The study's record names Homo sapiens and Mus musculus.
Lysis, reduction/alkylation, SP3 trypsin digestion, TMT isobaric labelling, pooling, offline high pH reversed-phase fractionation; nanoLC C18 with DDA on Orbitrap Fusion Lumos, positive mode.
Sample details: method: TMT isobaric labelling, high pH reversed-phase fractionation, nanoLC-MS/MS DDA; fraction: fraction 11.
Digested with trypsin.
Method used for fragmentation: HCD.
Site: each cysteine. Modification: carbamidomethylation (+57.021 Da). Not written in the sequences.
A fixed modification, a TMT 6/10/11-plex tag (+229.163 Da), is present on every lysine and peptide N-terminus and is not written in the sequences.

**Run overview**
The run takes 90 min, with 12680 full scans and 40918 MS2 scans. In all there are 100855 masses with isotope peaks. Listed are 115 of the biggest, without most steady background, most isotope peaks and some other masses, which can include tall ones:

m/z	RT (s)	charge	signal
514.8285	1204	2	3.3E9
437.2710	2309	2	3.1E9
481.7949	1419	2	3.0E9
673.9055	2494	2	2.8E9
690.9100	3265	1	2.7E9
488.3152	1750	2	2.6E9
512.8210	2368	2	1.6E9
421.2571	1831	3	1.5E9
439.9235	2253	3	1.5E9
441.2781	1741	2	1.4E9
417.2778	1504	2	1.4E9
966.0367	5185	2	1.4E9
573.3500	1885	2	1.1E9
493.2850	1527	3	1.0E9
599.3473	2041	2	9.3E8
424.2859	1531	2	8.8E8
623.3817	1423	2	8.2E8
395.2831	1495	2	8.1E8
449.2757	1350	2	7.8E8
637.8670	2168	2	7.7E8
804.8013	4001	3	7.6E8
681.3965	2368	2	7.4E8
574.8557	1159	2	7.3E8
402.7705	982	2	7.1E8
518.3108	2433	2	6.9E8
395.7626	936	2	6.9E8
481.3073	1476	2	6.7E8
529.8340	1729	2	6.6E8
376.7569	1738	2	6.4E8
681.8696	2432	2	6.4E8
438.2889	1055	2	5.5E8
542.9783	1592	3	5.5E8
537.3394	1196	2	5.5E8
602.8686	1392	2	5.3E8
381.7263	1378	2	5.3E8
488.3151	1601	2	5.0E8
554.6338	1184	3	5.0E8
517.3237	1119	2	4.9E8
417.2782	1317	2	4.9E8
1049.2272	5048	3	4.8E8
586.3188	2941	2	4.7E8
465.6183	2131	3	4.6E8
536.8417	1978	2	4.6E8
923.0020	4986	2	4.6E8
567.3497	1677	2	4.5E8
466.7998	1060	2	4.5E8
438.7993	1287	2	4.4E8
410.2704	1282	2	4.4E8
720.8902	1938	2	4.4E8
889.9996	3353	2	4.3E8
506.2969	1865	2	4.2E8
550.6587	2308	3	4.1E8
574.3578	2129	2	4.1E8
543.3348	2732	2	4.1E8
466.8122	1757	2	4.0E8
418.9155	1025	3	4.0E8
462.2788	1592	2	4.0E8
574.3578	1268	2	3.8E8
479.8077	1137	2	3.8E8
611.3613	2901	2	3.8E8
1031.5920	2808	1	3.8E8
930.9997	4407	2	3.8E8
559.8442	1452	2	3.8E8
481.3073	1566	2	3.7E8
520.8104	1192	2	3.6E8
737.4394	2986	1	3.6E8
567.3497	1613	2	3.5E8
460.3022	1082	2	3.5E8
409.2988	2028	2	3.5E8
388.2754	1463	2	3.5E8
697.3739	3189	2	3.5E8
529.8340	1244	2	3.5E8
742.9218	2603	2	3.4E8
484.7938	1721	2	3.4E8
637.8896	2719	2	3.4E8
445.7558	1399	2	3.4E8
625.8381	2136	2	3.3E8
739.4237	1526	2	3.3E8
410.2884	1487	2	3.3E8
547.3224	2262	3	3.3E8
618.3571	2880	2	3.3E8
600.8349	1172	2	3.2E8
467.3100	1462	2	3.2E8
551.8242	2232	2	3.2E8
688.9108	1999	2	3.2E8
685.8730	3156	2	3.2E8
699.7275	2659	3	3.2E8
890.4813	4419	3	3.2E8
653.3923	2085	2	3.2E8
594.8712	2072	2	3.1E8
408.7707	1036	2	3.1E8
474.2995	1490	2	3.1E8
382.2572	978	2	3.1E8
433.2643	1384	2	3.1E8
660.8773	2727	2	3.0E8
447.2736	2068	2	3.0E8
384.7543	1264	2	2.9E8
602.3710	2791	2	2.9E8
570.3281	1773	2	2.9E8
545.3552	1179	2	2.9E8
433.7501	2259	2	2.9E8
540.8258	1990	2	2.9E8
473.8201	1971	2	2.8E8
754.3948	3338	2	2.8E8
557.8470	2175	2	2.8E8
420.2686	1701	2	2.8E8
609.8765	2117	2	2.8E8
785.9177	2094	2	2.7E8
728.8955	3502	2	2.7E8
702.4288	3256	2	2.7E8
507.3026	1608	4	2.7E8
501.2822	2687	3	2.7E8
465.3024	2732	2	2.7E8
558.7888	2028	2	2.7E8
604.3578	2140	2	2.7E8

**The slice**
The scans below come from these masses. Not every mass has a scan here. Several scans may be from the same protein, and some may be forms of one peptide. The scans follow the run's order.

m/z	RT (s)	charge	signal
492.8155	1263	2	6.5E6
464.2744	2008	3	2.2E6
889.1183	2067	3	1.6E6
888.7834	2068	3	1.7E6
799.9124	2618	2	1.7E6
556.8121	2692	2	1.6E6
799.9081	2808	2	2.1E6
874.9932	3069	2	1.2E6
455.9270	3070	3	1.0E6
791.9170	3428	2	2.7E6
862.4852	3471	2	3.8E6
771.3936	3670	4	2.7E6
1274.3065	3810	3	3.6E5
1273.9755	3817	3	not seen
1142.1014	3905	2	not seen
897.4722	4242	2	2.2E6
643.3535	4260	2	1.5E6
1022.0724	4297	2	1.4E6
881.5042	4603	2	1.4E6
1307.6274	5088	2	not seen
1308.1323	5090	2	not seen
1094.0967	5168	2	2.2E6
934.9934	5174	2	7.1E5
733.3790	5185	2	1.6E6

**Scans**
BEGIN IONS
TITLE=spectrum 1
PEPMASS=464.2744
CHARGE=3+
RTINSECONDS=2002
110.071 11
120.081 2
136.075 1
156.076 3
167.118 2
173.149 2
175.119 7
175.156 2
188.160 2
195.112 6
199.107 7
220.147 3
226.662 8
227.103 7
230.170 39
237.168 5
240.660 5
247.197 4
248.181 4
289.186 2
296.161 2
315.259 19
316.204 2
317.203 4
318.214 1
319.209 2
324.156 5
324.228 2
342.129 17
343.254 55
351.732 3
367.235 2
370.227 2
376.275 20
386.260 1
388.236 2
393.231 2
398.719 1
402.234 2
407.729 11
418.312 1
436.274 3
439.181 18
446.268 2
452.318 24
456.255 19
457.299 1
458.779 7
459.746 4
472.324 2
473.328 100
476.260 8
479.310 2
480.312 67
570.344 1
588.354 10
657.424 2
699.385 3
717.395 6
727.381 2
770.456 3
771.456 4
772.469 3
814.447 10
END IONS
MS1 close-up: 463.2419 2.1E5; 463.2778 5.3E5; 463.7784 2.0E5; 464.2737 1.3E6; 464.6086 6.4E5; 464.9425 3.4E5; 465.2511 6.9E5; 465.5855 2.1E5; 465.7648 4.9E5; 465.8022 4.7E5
Peptide: LHPPEDPK
P(correct): 99%
Protein: Zinc finger protein DPF3 (Dpf3, P58269)
Peaks accounted for:
- 110.071: imm H
- 167.118: internal PP-CO
- 195.112: internal PP
- 199.107: internal PE-CO
- 227.103: internal PE
- 230.170: tag ion
- 237.168: y2^2
- 240.660: b2^2
- 289.186: b3^2
- 315.259: a1
- 324.156: internal PPE
- 342.129: internal PED
- 343.254: b1
- 376.275: y1
- 393.231: b5-H2O^2
- 398.719: y5-H2O^2
- 402.234: b5^2
- 407.729: y5^2
- 439.181: internal PPED
- 452.318: a2
- 456.255: y6^2
- 459.746: b6^2
- 473.328: y2
- 480.312: b2
- 570.344: y3-H2O
- 588.354: y3
- 699.385: y4-H2O
- 717.395: y4
- 814.447: y5

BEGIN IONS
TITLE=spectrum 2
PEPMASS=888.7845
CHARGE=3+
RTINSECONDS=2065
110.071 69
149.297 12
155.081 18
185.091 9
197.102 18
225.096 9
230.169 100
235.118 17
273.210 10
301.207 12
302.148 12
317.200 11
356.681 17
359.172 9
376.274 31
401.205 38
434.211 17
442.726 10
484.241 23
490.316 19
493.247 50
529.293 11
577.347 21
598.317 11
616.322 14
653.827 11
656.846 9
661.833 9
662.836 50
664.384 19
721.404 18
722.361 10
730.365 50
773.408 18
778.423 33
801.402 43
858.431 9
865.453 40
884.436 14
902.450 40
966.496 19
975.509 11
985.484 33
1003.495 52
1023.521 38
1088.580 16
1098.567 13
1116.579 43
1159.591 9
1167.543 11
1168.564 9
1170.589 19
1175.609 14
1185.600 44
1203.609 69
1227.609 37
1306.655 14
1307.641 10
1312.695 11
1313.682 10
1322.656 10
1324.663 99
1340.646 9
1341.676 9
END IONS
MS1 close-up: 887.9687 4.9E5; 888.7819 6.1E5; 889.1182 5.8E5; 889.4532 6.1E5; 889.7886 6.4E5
Peptide: AGGGGSNATTLSHPGFGTSGGSSNK
P(correct): 99%
Protein: Bromodomain-containing protein 2 (Brd2, Q7JJ13)
Peaks accounted for:
- 110.071: imm H
- 155.081: internal PG
- 197.102: internal SH-CO
- 225.096: internal SH
- 230.169: tag ion
- 235.118: internal HP
- 273.210: a1
- 301.207: b1
- 302.148: internal PGF
- 359.172: internal PGFG
- 376.274: y1
- 490.316: y2
- 529.293: b5
- 577.347: y3
- 598.317: b6-H2O
- 616.322: b6
- 653.827: y12-H2O^2
- 661.833: b13-H2O^2
- 662.836: y12^2
- 664.384: y4
- 721.404: y5
- 722.361: y13-H2O^2
- 730.365: b7
- 773.408: a8
- 778.423: y6
- 801.402: b8
- 865.453: y7
- 884.436: b9-H2O
- 902.450: b9
- 966.496: y8
- 985.484: b10-H2O
- 1003.495: b10
- 1023.521: y9
- 1088.580: a11
- 1098.567: b11-H2O
- 1116.579: b11
- 1170.589: y10
- 1175.609: a12
- 1185.600: b12-H2O
- 1203.609: b12
- 1227.609: y11
- 1306.655: y12-H2O
- 1307.641: y12-NH3
- 1322.656: b13-H2O
- 1324.663: y12

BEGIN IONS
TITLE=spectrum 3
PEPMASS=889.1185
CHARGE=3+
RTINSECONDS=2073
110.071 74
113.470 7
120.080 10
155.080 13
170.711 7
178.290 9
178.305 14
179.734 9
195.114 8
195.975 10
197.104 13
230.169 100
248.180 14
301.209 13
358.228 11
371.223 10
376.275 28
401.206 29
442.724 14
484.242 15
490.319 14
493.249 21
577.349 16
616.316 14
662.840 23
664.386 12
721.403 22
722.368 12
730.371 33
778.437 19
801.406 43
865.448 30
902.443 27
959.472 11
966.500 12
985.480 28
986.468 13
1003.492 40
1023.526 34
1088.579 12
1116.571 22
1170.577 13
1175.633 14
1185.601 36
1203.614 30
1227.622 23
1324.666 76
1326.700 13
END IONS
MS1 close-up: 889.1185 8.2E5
Peptide: AGGGGSNATTLSHPGFGTSGGSSNK at M+1
P(correct): 99%
Protein: Bromodomain-containing protein 2 (Brd2, Q7JJ13)
Peaks accounted for:
- 110.071: imm H
- 120.080: imm F
- 155.080: internal PG
- 230.169: tag ion
- 301.209: b1
- 358.228: b2
- 376.275: y1
- 490.319: y2
- 577.349: y3
- 616.316: b6
- 662.840: y12^2
- 664.386: y4
- 721.403: y5
- 722.368: y13-H2O^2
- 730.371: b7
- 778.437: y6
- 801.406: b8
- 865.448: y7
- 902.443: b9
- 959.472: y18-NH3^2
- 966.500: y8
- 985.480: b10-H2O
- 986.468: b10-NH3
- 1003.492: b10
- 1023.526: y9
- 1116.571: b11
- 1170.577: y10
- 1185.601: b12-H2O
- 1203.614: b12
- 1227.622: y11
- 1324.666: y12

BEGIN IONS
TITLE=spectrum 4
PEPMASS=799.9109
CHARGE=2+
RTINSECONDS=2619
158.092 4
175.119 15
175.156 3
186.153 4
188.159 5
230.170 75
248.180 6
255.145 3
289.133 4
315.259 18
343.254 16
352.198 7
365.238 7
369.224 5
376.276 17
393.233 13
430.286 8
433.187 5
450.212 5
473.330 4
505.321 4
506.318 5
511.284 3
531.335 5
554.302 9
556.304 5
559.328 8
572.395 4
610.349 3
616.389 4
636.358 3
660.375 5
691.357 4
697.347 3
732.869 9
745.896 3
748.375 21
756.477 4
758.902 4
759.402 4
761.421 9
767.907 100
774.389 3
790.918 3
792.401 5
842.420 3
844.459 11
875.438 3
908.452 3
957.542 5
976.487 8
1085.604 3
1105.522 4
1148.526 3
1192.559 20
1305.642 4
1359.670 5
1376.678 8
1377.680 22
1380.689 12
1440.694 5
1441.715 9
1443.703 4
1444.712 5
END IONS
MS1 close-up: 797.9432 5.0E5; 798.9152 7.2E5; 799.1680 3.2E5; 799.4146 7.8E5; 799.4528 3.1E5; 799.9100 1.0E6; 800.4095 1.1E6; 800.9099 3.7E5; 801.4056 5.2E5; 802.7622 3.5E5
Peptide: ISETTM[Oxidation]LQSGMR
P(correct): 99%
Protein: Afadin (Afdn, Q9QZQ1)
Peaks accounted for:
- 158.092: y1-NH3
- 175.119: y1
- 230.170: tag ion
- 289.133: y2-NH3
- 315.259: a1
- 343.254: b1
- 430.286: b2
- 433.187: y4-NH3
- 450.212: y4
- 531.335: a3
- 559.328: b3
- 660.375: b4
- 691.357: y6
- 761.421: b5
- 767.907: parent-CH4SO^2
- 774.389: y7-CH4SO
- 844.459: b6-CH4SO
- 875.438: y8-CH4SO
- 908.452: b6
- 957.542: b7-CH4SO
- 976.487: y9-CH4SO
- 1085.604: b8-CH4SO
- 1105.522: y10-CH4SO
- 1192.559: y11-CH4SO

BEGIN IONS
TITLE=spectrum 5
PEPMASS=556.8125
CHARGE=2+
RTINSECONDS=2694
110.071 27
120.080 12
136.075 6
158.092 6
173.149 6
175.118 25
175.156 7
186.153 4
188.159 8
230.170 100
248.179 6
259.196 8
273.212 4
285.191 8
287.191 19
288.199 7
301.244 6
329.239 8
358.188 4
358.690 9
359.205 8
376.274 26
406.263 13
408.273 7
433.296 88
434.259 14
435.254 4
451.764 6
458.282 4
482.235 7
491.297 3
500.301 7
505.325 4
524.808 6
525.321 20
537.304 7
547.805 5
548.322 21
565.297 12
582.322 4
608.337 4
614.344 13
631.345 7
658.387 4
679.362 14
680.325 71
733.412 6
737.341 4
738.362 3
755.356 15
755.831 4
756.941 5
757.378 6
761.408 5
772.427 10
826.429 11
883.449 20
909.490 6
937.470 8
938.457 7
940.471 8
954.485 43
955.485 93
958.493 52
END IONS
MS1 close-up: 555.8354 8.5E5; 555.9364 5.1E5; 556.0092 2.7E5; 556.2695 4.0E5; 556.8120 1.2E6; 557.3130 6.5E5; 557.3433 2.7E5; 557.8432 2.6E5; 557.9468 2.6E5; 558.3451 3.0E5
Peptide: no confident match

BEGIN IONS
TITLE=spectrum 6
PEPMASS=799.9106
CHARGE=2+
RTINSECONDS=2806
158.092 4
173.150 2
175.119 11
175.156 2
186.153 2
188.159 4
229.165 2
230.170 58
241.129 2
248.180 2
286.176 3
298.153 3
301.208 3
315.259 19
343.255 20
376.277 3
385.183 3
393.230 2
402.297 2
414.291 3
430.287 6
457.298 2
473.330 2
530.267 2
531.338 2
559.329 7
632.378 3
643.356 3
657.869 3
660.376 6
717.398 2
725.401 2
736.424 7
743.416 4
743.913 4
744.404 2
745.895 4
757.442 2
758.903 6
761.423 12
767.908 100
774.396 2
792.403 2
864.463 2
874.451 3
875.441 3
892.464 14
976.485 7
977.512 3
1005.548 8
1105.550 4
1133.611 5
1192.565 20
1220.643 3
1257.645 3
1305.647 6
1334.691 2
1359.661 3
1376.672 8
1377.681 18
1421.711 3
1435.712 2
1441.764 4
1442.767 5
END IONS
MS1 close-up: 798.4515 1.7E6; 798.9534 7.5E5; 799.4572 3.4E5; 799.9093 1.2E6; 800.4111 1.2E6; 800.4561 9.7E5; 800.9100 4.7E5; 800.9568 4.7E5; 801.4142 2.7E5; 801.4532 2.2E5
The same precursor as scan 4, but 3 min later. A modification may sit on another residue here, which would move the fragments between the two sites. Recurring here: scan 4's b1, b2, b3, b4, b5 and y1.
Peptide: ISETTMLQSGM[Oxidation]R
P(correct): 99%
Protein: Afadin (Afdn, Q9QZQ1)
Peaks accounted for:
- 158.092: y1-NH3
- 175.119: y1
- 230.170: tag ion
- 315.259: a1
- 343.255: b1
- 430.287: b2
- 530.267: y5-CH4SO
- 531.338: a3
- 559.329: b3
- 632.378: a4
- 643.356: y6-CH4SO
- 660.376: b4
- 743.416: b5-H2O
- 761.423: b5
- 767.908: parent-CH4SO^2
- 774.396: y7-CH4SO
- 874.451: b6-H2O
- 875.441: y8-CH4SO
- 892.464: b6
- 976.485: y9-CH4SO
- 1005.548: b7
- 1133.611: b8
- 1192.565: y11-CH4SO
- 1220.643: b9

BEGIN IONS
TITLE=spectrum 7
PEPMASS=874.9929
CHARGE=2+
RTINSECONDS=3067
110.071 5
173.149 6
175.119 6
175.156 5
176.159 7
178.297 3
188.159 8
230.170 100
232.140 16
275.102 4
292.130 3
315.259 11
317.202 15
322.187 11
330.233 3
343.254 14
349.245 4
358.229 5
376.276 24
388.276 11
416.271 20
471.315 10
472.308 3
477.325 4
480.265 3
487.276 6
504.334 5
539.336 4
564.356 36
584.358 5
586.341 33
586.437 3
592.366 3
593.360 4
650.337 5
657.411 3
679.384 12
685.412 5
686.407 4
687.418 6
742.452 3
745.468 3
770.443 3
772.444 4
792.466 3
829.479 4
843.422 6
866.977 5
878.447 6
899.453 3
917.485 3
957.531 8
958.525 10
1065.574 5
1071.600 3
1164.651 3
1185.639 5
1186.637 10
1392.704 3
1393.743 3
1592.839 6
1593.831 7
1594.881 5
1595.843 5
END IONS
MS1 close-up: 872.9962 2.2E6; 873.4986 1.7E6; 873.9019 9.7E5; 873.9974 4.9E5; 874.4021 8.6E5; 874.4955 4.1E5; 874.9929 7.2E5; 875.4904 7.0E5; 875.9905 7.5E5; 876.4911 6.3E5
Peptide: LQDVSGQLN[Deamidated]STK
P(correct): 99%
Protein: Bromodomain-containing protein 2 (Brd2, Q7JJ13)
Peaks accounted for:
- 230.170: tag ion
- 315.259: a1
- 343.254: b1
- 376.276: y1
- 471.315: b2
- 477.325: y2
- 564.356: y3
- 586.341: b3
- 657.411: a4
- 679.384: y4
- 685.412: b4
- 772.444: b5
- 792.466: y5
- 957.531: b7
- 1185.639: b9

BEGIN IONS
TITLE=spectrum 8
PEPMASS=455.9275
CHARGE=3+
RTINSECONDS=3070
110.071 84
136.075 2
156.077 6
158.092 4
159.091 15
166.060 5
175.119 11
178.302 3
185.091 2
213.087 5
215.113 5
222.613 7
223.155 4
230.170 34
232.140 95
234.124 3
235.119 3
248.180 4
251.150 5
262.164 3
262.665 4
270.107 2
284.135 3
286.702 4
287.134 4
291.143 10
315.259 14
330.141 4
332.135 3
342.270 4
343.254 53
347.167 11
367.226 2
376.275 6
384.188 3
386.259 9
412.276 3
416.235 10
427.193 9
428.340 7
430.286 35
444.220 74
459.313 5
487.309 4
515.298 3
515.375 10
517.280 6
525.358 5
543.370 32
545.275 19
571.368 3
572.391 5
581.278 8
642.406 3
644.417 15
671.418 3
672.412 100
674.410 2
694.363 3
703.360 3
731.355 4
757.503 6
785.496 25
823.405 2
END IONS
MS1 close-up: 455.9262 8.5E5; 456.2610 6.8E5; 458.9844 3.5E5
Peptide: LSIELHPDGR
P(correct): 99%
Protein: Transcription initiation factor TFIID subunit 7 (Taf7, Q9R1C0)
Peaks accounted for:
- 110.071: imm H
- 158.092: y1-NH3
- 175.119: y1
- 185.091: internal PD-CO
- 213.087: internal PD
- 215.113: y2-NH3
- 222.613: y4^2
- 223.155: internal LH-CO
- 230.170: tag ion
- 232.140: y2
- 235.119: internal HP
- 251.150: internal LH
- 270.107: internal PDG
- 291.143: y5^2
- 315.259: a1
- 330.141: y3-NH3
- 343.254: b1
- 347.167: y3
- 412.276: b2-H2O
- 427.193: y4-NH3
- 430.286: b2
- 444.220: y4
- 515.375: a3
- 525.358: b3-H2O
- 543.370: b3
- 581.278: y5
- 644.417: a4
- 672.412: b4
- 694.363: y6
- 757.503: a5
- 785.496: b5
- 823.405: y7

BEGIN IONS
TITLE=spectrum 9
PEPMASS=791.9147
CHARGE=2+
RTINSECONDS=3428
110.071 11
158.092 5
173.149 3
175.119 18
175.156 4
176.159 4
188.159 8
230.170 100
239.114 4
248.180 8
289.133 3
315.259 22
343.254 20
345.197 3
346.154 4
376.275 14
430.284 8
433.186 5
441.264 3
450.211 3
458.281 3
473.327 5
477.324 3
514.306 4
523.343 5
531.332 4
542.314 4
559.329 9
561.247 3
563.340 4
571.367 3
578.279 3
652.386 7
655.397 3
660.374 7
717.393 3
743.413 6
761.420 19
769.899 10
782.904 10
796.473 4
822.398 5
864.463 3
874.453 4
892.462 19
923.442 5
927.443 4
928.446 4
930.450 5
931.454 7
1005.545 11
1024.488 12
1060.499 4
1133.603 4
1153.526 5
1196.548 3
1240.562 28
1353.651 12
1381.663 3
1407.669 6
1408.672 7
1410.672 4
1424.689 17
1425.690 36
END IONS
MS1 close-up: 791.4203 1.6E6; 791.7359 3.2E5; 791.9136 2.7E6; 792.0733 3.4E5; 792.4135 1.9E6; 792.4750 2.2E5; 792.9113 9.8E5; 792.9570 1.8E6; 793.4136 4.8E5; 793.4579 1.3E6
Compared with scan 6, the neutral mass is about 15.99 Da lighter. Recurring here: that scan's b2, b3, b4, b5, b6, b7, b8 and y1.
Peptide: ISETTMLQSGMR
P(correct): 90%
Protein: Afadin (Afdn, Q9QZQ1)
Peaks accounted for:
- 158.092: y1-NH3
- 175.119: y1
- 230.170: tag ion
- 289.133: y2-NH3
- 315.259: a1
- 343.254: b1
- 346.154: y3-NH3
- 430.284: b2
- 433.186: y4-NH3
- 450.211: y4
- 531.332: a3
- 559.329: b3
- 561.247: y5-NH3
- 660.374: b4
- 743.413: b5-H2O
- 761.420: b5
- 782.904: parent-H2O^2
- 822.398: y7
- 864.463: a6
- 874.453: b6-H2O
- 892.462: b6
- 923.442: y8
- 1005.545: b7
- 1024.488: y9
- 1133.603: b8
- 1153.526: y10
- 1240.562: y11

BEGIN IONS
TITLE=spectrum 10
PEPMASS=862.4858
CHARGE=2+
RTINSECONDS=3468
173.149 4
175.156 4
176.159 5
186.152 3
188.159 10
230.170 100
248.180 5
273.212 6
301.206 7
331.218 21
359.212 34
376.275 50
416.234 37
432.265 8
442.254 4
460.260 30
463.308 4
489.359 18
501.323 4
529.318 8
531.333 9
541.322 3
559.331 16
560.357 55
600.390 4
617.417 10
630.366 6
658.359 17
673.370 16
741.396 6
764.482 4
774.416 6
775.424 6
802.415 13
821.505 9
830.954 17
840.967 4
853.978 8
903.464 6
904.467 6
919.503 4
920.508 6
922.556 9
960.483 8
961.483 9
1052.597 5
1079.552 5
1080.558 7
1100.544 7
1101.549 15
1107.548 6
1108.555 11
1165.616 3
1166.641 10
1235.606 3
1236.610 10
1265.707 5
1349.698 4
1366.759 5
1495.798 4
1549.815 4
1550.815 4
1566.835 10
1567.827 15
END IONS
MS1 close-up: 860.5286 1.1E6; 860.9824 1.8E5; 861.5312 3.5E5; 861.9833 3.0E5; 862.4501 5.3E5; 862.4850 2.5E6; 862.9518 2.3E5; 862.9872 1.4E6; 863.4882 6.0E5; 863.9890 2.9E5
Peptide: ETVNETGFQLK
P(correct): 99%
Protein: Sorting nexin-4 (Snx4, Q91YJ2)
Peaks accounted for:
- 230.170: tag ion
- 331.218: a1
- 359.212: b1
- 376.275: y1
- 432.265: a2
- 442.254: b2-H2O
- 460.260: b2
- 489.359: y2
- 531.333: a3
- 541.322: b3-H2O
- 559.331: b3
- 600.390: y3-NH3
- 617.417: y3
- 673.370: b4
- 764.482: y4
- 774.416: a5
- 802.415: b5
- 821.505: y5
- 853.978: parent-NH3^2
- 903.464: b6
- 904.467: b6 isotope
- 922.556: y6
- 960.483: b7
- 961.483: b7 isotope
- 1079.552: a8
- 1107.548: b8
- 1235.606: b9

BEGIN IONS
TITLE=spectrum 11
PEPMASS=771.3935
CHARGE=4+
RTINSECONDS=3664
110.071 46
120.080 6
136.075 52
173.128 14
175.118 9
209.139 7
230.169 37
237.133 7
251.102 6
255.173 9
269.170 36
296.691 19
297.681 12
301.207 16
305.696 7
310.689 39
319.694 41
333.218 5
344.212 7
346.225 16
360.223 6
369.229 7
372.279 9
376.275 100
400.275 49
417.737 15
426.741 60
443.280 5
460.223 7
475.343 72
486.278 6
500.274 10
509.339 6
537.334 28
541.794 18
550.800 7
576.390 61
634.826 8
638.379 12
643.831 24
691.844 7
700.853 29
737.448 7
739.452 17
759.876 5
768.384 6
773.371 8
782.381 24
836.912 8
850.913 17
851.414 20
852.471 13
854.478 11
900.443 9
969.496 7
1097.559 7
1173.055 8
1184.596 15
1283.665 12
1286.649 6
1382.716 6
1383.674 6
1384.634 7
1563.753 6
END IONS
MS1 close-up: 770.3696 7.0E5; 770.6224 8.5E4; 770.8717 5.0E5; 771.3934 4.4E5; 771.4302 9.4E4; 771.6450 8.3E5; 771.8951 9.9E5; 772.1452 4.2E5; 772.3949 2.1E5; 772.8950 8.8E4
Peptide: AVHTVDFTADNYHVVSGADDYTVK
P(correct): 99%
Protein: U3 small nucleolar RNA-associated protein 15 homolog (Utp15, Q8C7V3)
Peaks accounted for:
- 110.071: imm H
- 120.080: imm F
- 136.075: imm Y
- 209.139: internal VH-CO
- 230.169: tag ion
- 237.133: internal VH
- 269.170: b3^2
- 301.207: b1
- 310.689: b4-H2O^2
- 319.694: b4^2
- 360.223: b5-H2O^2
- 369.229: b5^2
- 372.279: a2
- 376.275: y1
- 400.275: b2
- 417.737: b6-H2O^2
- 426.741: b6^2
- 475.343: y2
- 500.274: b7^2
- 509.339: a3
- 537.334: b3
- 541.794: b8-H2O^2
- 550.800: b8^2
- 576.390: y3
- 634.826: b10-H2O^2
- 638.379: b4
- 643.831: b10^2
- 691.844: b11-H2O^2
- 700.853: b11^2
- 737.448: b5
- 739.452: y4
- 773.371: b12-H2O^2
- 782.381: b12^2
- 850.913: b13^2
- 851.414: b13^2 isotope
- 852.471: b6
- 854.478: y5
- 900.443: b14^2
- 1097.559: y8
- 1184.596: y9
- 1283.665: y10
- 1286.649: b10
- 1383.674: b11-NH3
- 1563.753: b12

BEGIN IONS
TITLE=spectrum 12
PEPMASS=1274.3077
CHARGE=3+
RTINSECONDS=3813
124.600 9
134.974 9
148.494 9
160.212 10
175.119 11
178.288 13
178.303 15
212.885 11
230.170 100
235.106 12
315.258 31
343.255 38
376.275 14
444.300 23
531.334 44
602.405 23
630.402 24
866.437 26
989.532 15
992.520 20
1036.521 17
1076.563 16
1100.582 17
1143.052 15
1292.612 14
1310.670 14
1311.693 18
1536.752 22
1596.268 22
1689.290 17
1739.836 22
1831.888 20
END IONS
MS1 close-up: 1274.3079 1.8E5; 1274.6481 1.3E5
Peptide: ITSVSTGNLCTEEQSPPPRPEAYPIPTQTYTR at M+1
P(correct): 90%
Protein: Afadin (Afdn, Q9QZQ1)
Peaks accounted for:
- 175.119: y1
- 230.170: tag ion
- 235.106: internal AY
- 315.258: a1
- 343.255: b1
- 444.300: b2
- 531.334: b3
- 602.405: a4
- 630.402: b4
- 866.437: y7
- 989.532: b8
- 992.520: y17^2
- 1076.563: y9
- 1310.670: y11
- 1536.752: y13

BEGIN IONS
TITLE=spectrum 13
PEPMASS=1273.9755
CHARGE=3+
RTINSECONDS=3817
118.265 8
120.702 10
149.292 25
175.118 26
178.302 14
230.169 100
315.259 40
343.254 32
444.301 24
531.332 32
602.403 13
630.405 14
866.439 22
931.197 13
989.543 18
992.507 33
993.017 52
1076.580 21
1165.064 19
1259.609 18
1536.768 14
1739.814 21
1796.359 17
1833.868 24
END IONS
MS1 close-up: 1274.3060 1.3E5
Peptide: ITSVSTGNLCTEEQSPPPRPEAYPIPTQTYTR
P(correct): 90%
Protein: Afadin (Afdn, Q9QZQ1)
Peaks accounted for:
- 175.118: y1
- 230.169: tag ion
- 315.259: a1
- 343.254: b1
- 444.301: b2
- 531.332: b3
- 602.403: a4
- 630.405: b4
- 866.439: y7
- 989.543: b8
- 992.507: y17^2
- 993.017: y17^2 isotope
- 1076.580: y9
- 1536.768: y13

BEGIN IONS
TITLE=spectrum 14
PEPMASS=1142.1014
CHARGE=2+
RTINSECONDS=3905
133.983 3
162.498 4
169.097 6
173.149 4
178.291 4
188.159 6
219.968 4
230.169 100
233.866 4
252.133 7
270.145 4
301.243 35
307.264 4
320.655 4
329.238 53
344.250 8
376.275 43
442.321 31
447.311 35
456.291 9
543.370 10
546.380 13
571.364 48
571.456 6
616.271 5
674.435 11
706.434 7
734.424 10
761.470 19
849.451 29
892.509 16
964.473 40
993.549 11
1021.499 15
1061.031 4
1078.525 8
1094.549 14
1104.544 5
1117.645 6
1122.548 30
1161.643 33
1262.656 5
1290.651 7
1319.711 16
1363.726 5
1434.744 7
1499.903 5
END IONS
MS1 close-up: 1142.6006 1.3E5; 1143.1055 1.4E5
Peptide: VLEYDDGTPATMSQVAK
P(correct): 99%
Protein: Cytochrome c1, heme protein, mitochondrial (Cyc1, Q9D0M3)
Peaks accounted for:
- 169.097: internal PA
- 230.169: tag ion
- 252.133: internal TPA-H2O
- 270.145: internal TPA
- 301.243: a1
- 329.238: b1
- 376.275: y1
- 442.321: b2
- 447.311: y2
- 543.370: a3
- 546.380: y3
- 571.364: b3
- 616.271: internal PATMSQ
- 674.435: y4
- 706.434: a4
- 734.424: b4
- 761.470: y5
- 849.451: b5
- 892.509: y6
- 964.473: b6
- 993.549: y7
- 1021.499: b7
- 1094.549: a8
- 1104.544: b8-H2O
- 1122.548: b8
- 1161.643: y9
- 1290.651: b10
- 1319.711: y11
- 1434.744: y12

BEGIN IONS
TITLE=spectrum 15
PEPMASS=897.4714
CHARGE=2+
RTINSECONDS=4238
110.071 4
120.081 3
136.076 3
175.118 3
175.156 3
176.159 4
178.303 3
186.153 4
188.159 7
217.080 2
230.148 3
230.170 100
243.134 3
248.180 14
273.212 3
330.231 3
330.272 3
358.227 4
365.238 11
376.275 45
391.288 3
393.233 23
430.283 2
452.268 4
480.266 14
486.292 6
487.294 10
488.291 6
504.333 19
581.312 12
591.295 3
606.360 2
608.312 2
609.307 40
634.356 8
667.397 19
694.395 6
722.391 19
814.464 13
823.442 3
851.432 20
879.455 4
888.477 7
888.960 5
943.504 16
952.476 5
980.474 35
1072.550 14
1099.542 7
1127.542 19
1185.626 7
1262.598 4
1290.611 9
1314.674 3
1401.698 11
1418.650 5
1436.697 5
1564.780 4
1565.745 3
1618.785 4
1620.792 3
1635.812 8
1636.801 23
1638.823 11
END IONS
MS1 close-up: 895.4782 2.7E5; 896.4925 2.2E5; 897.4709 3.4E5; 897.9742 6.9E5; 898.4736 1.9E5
Peptide: YSEIEEFYQK
P(correct): 99%
Protein: HCLS1-binding protein 3 (Hs1bp3, Q3TC93)
Peaks accounted for:
- 120.081: imm F
- 136.076: imm Y
- 217.080: internal SE
- 230.170: tag ion
- 243.134: internal EI
- 365.238: a1
- 376.275: y1
- 393.233: b1
- 452.268: a2
- 480.266: b2
- 504.333: y2
- 581.312: a3
- 591.295: b3-H2O
- 609.307: b3
- 667.397: y3
- 694.395: a4
- 722.391: b4
- 814.464: y4
- 823.442: a5
- 851.432: b5
- 888.960: parent-NH3^2
- 943.504: y5
- 952.476: a6
- 980.474: b6
- 1072.550: y6
- 1099.542: a7
- 1127.542: b7
- 1185.626: y7
- 1290.611: b8
- 1314.674: y8
- 1401.698: y9

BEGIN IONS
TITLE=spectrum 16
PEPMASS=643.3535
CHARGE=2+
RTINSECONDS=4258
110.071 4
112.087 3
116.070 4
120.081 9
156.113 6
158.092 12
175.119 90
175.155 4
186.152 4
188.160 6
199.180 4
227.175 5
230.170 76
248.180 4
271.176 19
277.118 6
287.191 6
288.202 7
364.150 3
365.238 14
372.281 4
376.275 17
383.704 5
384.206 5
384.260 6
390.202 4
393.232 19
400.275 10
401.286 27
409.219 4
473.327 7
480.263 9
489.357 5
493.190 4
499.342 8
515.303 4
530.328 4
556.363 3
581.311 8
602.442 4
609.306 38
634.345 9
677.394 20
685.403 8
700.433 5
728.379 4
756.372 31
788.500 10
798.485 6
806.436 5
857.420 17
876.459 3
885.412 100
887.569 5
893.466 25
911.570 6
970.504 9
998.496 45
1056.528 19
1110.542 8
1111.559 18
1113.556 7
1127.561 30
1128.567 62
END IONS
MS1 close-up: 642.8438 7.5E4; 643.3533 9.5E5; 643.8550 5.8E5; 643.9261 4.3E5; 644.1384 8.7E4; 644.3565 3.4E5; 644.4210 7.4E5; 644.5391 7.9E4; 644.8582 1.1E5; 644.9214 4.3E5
Peptide: YSEFELLR
P(correct): 99%
Protein: Sorting nexin-4 (Snx4, Q91YJ2)
Peaks accounted for:
- 112.087: imm R-NH3
- 120.081: imm F
- 158.092: y1-NH3
- 175.119: y1
- 199.180: internal LL-CO
- 227.175: internal LL
- 230.170: tag ion
- 271.176: y2-NH3
- 277.118: internal EF
- 288.202: y2
- 364.150: internal SEF
- 365.238: a1
- 384.260: y3-NH3
- 390.202: internal FEL
- 393.232: b1
- 401.286: y3
- 480.263: b2
- 493.190: internal SEFE
- 530.328: y4
- 581.311: a3
- 609.306: b3
- 634.345: parent-H2O^2
- 677.394: y5
- 728.379: a4
- 756.372: b4
- 806.436: y6
- 857.420: a5
- 885.412: b5
- 893.466: y7
- 970.504: a6
- 998.496: b6

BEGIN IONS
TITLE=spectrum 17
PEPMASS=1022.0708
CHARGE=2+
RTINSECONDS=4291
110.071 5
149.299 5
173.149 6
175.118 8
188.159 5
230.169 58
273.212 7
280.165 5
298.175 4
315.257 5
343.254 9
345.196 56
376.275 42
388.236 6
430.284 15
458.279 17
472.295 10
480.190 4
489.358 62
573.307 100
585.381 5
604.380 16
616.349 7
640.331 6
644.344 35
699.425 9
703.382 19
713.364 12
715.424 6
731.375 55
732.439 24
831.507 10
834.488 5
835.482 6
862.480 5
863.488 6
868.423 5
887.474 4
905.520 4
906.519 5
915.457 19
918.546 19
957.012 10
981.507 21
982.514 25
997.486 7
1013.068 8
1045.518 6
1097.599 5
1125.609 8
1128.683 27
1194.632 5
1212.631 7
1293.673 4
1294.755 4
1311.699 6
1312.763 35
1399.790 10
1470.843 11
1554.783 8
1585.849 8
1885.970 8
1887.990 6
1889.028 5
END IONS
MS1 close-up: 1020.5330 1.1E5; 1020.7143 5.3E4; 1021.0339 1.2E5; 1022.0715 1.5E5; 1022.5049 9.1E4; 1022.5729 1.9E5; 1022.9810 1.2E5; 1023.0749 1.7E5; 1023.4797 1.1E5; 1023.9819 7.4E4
Peptide: DIDASPSPLSVQDLK
P(correct): 99%
Protein: SURP and G-patch domain-containing protein 1 (Sugp1, Q8CH02)
Peaks accounted for:
- 230.169: tag ion
- 280.165: internal SPL-H2O
- 298.175: internal SPL
- 345.196: b1
- 376.275: y1
- 430.284: a2
- 458.279: b2
- 489.358: y2
- 573.307: b3
- 604.380: y3
- 616.349: a4
- 640.331: internal PLSVQD
- 644.344: b4
- 703.382: a5
- 713.364: b5-H2O
- 715.424: y4-NH3
- 731.375: b5
- 732.439: y4
- 831.507: y5
- 915.457: b7
- 918.546: y6
- 1013.068: parent-H2O^2
- 1097.599: a9
- 1125.609: b9
- 1128.683: y8
- 1194.632: b10-H2O
- 1212.631: b10
- 1293.673: b11-H2O
- 1294.755: y10-H2O
- 1311.699: b11
- 1312.763: y10
- 1399.790: y11
- 1470.843: y12
- 1554.783: b13
- 1585.849: y13

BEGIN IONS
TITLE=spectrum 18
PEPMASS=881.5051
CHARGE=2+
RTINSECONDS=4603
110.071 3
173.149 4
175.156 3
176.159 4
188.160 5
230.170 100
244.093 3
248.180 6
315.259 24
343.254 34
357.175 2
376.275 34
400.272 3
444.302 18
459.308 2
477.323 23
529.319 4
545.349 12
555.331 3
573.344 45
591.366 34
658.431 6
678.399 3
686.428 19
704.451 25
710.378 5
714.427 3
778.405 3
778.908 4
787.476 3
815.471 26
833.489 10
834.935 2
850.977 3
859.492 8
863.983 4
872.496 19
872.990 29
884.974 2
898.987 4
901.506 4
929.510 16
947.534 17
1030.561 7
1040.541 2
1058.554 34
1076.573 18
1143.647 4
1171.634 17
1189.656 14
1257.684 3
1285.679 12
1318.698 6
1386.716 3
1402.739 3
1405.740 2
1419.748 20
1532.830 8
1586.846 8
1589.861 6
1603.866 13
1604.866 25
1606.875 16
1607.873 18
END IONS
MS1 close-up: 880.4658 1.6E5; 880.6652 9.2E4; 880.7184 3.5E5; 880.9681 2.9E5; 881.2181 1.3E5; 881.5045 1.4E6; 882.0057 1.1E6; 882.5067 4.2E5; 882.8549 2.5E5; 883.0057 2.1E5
Peptide: LTELENELNTK
P(correct): 99%
Protein: Afadin (Afdn, Q9QZQ1)
Peaks accounted for:
- 230.170: tag ion
- 244.093: internal EN
- 315.259: a1
- 343.254: b1
- 357.175: internal LEN
- 376.275: y1
- 444.302: b2
- 459.308: y2-H2O
- 477.323: y2
- 545.349: a3
- 555.331: b3-H2O
- 573.344: b3
- 591.366: y3
- 658.431: a4
- 686.428: b4
- 704.451: y4
- 710.378: y10^2
- 787.476: a5
- 815.471: b5
- 833.489: y5
- 872.496: parent-H2O^2
- 872.990: parent-NH3^2
- 929.510: b6
- 947.534: y6
- 1030.561: a7
- 1040.541: b7-H2O
- 1058.554: b7
- 1076.573: y7
- 1143.647: a8
- 1171.634: b8
- 1189.656: y8
- 1257.684: a9
- 1285.679: b9
- 1318.698: y9
- 1386.716: b10
- 1402.739: y10-NH3
- 1419.748: y10

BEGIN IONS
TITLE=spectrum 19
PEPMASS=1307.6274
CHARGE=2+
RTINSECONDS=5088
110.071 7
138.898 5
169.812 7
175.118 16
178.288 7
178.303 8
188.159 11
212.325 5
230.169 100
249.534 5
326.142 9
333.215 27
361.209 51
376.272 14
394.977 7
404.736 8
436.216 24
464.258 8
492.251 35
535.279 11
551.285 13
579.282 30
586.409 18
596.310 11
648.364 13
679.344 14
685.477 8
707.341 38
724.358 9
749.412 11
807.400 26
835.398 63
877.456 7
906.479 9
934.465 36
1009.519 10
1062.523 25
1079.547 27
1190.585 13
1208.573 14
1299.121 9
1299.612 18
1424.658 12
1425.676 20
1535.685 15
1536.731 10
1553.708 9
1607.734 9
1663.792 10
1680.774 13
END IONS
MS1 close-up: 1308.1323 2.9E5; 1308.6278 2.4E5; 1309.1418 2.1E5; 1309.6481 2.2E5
Peptide: MMSQQVQQSEEAMQTLVSSSR
P(correct): 99%
Protein: Vesicle transport protein SEC20 (Bnip1, Q6QD59)
Peaks accounted for:
- 175.118: y1
- 230.169: tag ion
- 333.215: a1
- 361.209: b1
- 436.216: y4
- 464.258: a2
- 492.251: b2
- 535.279: y5
- 551.285: a3
- 579.282: b3
- 648.364: y6
- 679.344: a4
- 707.341: b4
- 749.412: y7
- 807.400: a5
- 835.398: b5
- 877.456: y8
- 934.465: b6
- 1062.523: b7
- 1079.547: y10
- 1190.585: b8
- 1208.573: y11
- 1299.121: parent-NH3^2
- 1299.612: parent-NH3^2 isotope
- 1424.658: y13
- 1535.685: b11
- 1680.774: y15

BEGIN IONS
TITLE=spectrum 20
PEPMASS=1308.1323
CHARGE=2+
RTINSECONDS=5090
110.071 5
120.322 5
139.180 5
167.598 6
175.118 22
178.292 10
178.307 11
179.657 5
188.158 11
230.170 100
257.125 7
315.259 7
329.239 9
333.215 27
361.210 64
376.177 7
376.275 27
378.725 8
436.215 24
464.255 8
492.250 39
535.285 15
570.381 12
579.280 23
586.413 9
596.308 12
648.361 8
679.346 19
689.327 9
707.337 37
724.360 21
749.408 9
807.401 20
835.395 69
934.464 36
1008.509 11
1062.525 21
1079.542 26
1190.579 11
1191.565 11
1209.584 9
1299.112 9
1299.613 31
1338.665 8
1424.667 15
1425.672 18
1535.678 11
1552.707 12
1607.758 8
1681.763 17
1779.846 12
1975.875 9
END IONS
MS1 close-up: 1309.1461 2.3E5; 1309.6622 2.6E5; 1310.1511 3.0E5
Peptide: MMSQQVQQSEEAMQTLVSSSR at M+1
P(correct): 99%
Protein: Vesicle transport protein SEC20 (Bnip1, Q6QD59)
Peaks accounted for:
- 175.118: y1
- 230.170: tag ion
- 257.125: internal QQ
- 333.215: a1
- 361.210: b1
- 436.215: y4
- 464.255: a2
- 492.250: b2
- 535.285: y5
- 579.280: b3
- 648.361: y6
- 679.346: a4
- 689.327: b4-H2O
- 707.337: b4
- 749.408: y7
- 807.401: a5
- 835.395: b5
- 934.464: b6
- 1008.509: y9
- 1062.525: b7
- 1079.542: y10
- 1190.579: b8
- 1191.565: y11-NH3
- 1299.112: parent-NH3^2
- 1299.613: parent-NH3^2 isotope
- 1424.667: y13
- 1425.672: y13 isotope
- 1535.678: b11
- 1552.707: y14
- 1779.846: y16

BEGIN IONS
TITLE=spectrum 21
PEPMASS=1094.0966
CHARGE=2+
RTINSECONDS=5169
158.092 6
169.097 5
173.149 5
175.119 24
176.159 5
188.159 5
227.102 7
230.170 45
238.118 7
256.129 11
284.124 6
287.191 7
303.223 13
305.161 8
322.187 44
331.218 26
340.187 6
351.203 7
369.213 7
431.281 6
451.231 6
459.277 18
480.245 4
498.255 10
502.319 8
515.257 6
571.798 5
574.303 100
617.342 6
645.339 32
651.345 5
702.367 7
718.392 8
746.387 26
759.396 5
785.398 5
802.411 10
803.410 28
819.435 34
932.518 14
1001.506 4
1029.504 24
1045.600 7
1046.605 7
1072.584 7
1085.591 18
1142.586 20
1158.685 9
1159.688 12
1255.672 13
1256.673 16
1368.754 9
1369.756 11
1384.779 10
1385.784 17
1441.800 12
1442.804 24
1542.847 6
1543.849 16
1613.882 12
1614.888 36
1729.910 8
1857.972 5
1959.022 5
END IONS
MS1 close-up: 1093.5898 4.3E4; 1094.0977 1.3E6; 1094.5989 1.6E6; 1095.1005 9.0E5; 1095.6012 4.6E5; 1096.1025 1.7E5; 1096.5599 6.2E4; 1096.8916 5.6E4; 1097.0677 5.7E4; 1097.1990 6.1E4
Peptide: TQDATGPELILPASIEFR
P(correct): 99%
Protein: Afadin (Afdn, Q9QZQ1)
Peaks accounted for:
- 158.092: y1-NH3
- 169.097: internal PA
- 175.119: y1
- 227.102: internal PE
- 230.170: tag ion
- 238.118: internal TGP-H2O
- 256.129: internal TGP
- 284.124: internal GPE
- 303.223: a1
- 305.161: y2-NH3
- 322.187: y2
- 331.218: b1
- 340.187: internal PEL
- 369.213: internal LPAS
- 431.281: a2
- 451.231: y3
- 459.277: b2
- 498.255: internal PASIE
- 574.303: b3
- 617.342: a4
- 645.339: b4
- 651.345: y5
- 718.392: a5
- 746.387: b5
- 785.398: b6-H2O
- 802.411: y7-NH3
- 803.410: b6
- 819.435: y7
- 932.518: y8
- 1001.506: a8
- 1029.504: b8
- 1045.600: y9
- 1046.605: y9 isotope
- 1085.591: parent-NH3^2
- 1142.586: b9
- 1158.685: y10
- 1159.688: y10 isotope
- 1255.672: b10
- 1256.673: b10 isotope
- 1368.754: b11
- 1369.756: b11 isotope
- 1384.779: y12
- 1441.800: y13
- 1542.847: y14
- 1613.882: y15

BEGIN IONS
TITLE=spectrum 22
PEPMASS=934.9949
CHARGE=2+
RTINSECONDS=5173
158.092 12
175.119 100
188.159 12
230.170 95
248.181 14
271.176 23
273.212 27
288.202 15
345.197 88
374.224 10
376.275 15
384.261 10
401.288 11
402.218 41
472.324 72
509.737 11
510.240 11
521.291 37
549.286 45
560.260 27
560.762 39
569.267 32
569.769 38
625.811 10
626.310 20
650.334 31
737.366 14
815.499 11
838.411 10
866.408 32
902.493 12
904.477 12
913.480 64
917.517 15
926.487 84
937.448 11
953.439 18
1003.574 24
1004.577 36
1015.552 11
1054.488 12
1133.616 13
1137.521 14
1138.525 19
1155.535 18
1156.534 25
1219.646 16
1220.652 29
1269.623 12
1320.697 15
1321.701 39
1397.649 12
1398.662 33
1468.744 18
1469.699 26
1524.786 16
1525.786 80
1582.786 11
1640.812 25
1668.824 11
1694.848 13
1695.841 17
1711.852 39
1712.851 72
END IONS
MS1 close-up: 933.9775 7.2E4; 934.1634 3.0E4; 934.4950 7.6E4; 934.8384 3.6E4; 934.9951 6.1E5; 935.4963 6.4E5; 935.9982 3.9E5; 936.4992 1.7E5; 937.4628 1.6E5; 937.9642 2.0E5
Peptide: DGFTSESTTLEALLR
P(correct): 99%
Protein: Zinc finger protein DPF3 (Dpf3, P58269)
Peaks accounted for:
- 158.092: y1-NH3
- 175.119: y1
- 230.170: tag ion
- 271.176: y2-NH3
- 288.202: y2
- 345.197: b1
- 374.224: a2
- 384.261: y3-NH3
- 401.288: y3
- 402.218: b2
- 472.324: y4
- 521.291: a3
- 549.286: b3
- 650.334: b4
- 737.366: b5
- 815.499: y7
- 838.411: a6
- 866.408: b6
- 926.487: parent-NH3^2
- 953.439: b7
- 1003.574: y9
- 1054.488: b8
- 1137.521: b9-H2O
- 1138.525: b9-H2O isotope
- 1155.535: b9
- 1156.534: b9 isotope
- 1219.646: y11
- 1320.697: y12
- 1397.649: b11
- 1524.786: y14

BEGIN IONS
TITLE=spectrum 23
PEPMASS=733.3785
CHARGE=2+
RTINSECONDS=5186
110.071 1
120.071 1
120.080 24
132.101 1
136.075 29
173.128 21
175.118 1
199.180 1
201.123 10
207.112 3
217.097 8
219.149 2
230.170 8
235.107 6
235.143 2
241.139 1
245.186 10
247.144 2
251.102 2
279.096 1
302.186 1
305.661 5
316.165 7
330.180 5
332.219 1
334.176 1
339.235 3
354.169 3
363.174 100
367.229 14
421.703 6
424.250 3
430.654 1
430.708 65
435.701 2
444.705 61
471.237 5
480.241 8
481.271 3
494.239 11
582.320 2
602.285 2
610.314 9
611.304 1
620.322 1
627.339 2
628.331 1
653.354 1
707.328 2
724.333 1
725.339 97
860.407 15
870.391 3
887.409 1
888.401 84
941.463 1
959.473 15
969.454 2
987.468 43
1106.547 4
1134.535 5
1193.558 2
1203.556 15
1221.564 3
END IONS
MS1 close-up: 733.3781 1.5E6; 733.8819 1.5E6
Peptide: HGGEDYVFSLL
P(correct): 99%
Protein: Cytochrome c1, heme protein, mitochondrial (Cyc1, Q9D0M3)
Peaks accounted for:
- 110.071: imm H
- 120.080: imm F
- 132.101: y1
- 136.075: imm Y
- 173.128: internal SL-CO
- 201.123: internal SL
- 207.112: internal FS-CO
- 217.097: internal FS-H2O
- 219.149: internal VF-CO
- 230.170: tag ion
- 235.107: internal FS
- 245.186: y2
- 247.144: internal VF
- 251.102: internal DY-CO
- 279.096: internal DY
- 316.165: internal VFS-H2O
- 332.219: y3
- 334.176: internal VFS
- 339.235: a1
- 354.169: b5-H2O^2
- 363.174: b5^2
- 367.229: b1
- 424.250: b2
- 435.701: b6-H2O^2
- 444.705: b6^2
- 481.271: b3
- 494.239: b7^2
- 582.320: a4
- 602.285: b9-H2O^2
- 610.314: b4
- 707.328: b5-H2O
- 725.339: b5
- 860.407: a6
- 870.391: b6-H2O
- 888.401: b6
- 959.473: a7
- 969.454: b7-H2O
- 987.468: b7
- 1106.547: a8
- 1134.535: b8
- 1203.556: b9-H2O
- 1221.564: b9

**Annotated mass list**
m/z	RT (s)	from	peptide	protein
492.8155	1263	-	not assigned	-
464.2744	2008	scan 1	LHPPEDPK	Dpf3
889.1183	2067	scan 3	AGGGGSNATTLSHPGFGTSGGSSNK at M+1	Brd2
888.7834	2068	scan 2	AGGGGSNATTLSHPGFGTSGGSSNK	Brd2
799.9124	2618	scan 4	ISETTM[Oxidation]LQSGMR	Afdn
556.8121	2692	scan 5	not assigned	-
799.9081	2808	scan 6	ISETTMLQSGM[Oxidation]R	Afdn
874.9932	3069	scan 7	LQDVSGQLN[Deamidated]STK	Brd2
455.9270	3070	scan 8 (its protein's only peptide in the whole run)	LSIELHPDGR	Taf7 (rests on one peptide)
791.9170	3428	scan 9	ISETTMLQSGMR	Afdn
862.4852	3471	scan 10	ETVNETGFQLK	Snx4
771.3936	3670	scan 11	AVHTVDFTADNYHVVSGADDYTVK	Utp15
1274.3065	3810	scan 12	ITSVSTGNLCTEEQSPPPRPEAYPIPTQTYTR at M+1	Afdn
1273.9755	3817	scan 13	ITSVSTGNLCTEEQSPPPRPEAYPIPTQTYTR	Afdn
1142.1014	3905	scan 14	VLEYDDGTPATMSQVAK	Cyc1
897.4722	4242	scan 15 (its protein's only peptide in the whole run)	YSEIEEFYQK	Hs1bp3 (rests on one peptide)
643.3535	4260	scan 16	YSEFELLR	Snx4
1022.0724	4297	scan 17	DIDASPSPLSVQDLK	Sugp1
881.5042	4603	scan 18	LTELENELNTK	Afdn
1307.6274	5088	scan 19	MMSQQVQQSEEAMQTLVSSSR	Bnip1
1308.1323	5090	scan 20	MMSQQVQQSEEAMQTLVSSSR at M+1	Bnip1
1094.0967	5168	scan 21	TQDATGPELILPASIEFR	Afdn
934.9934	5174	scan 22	DGFTSESTTLEALLR	Dpf3
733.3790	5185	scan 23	HGGEDYVFSLL	Cyc1

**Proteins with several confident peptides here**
- Scans 1 and 22: 2 peptides of Zinc finger protein DPF3 (Dpf3, P58269). These scans cover residues 85-92 and 109-123 of its 378 residues.
- Scans 2, 3 and 7: 2 peptides of Bromodomain-containing protein 2 (Brd2, Q7JJ13). These scans cover residues 588-612 and 738-749 of its 798 residues.
- Scans 4, 6, 9, 12, 13, 18 and 21: 4 peptides of Afadin (Afdn, Q9QZQ1). These scans cover residues 477-488, 591-608, 1197-1228 and 1810-1820 of its 1820 residues.
- Scans 10 and 16: 2 peptides of Sorting nexin-4 (Snx4, Q91YJ2). These scans cover residues 107-114 and 189-199 of its 450 residues.
- Scans 14 and 23: 2 peptides of Cytochrome c1, heme protein, mitochondrial (Cyc1, Q9D0M3). These scans cover residues 205-215 and 252-268 of its 325 residues.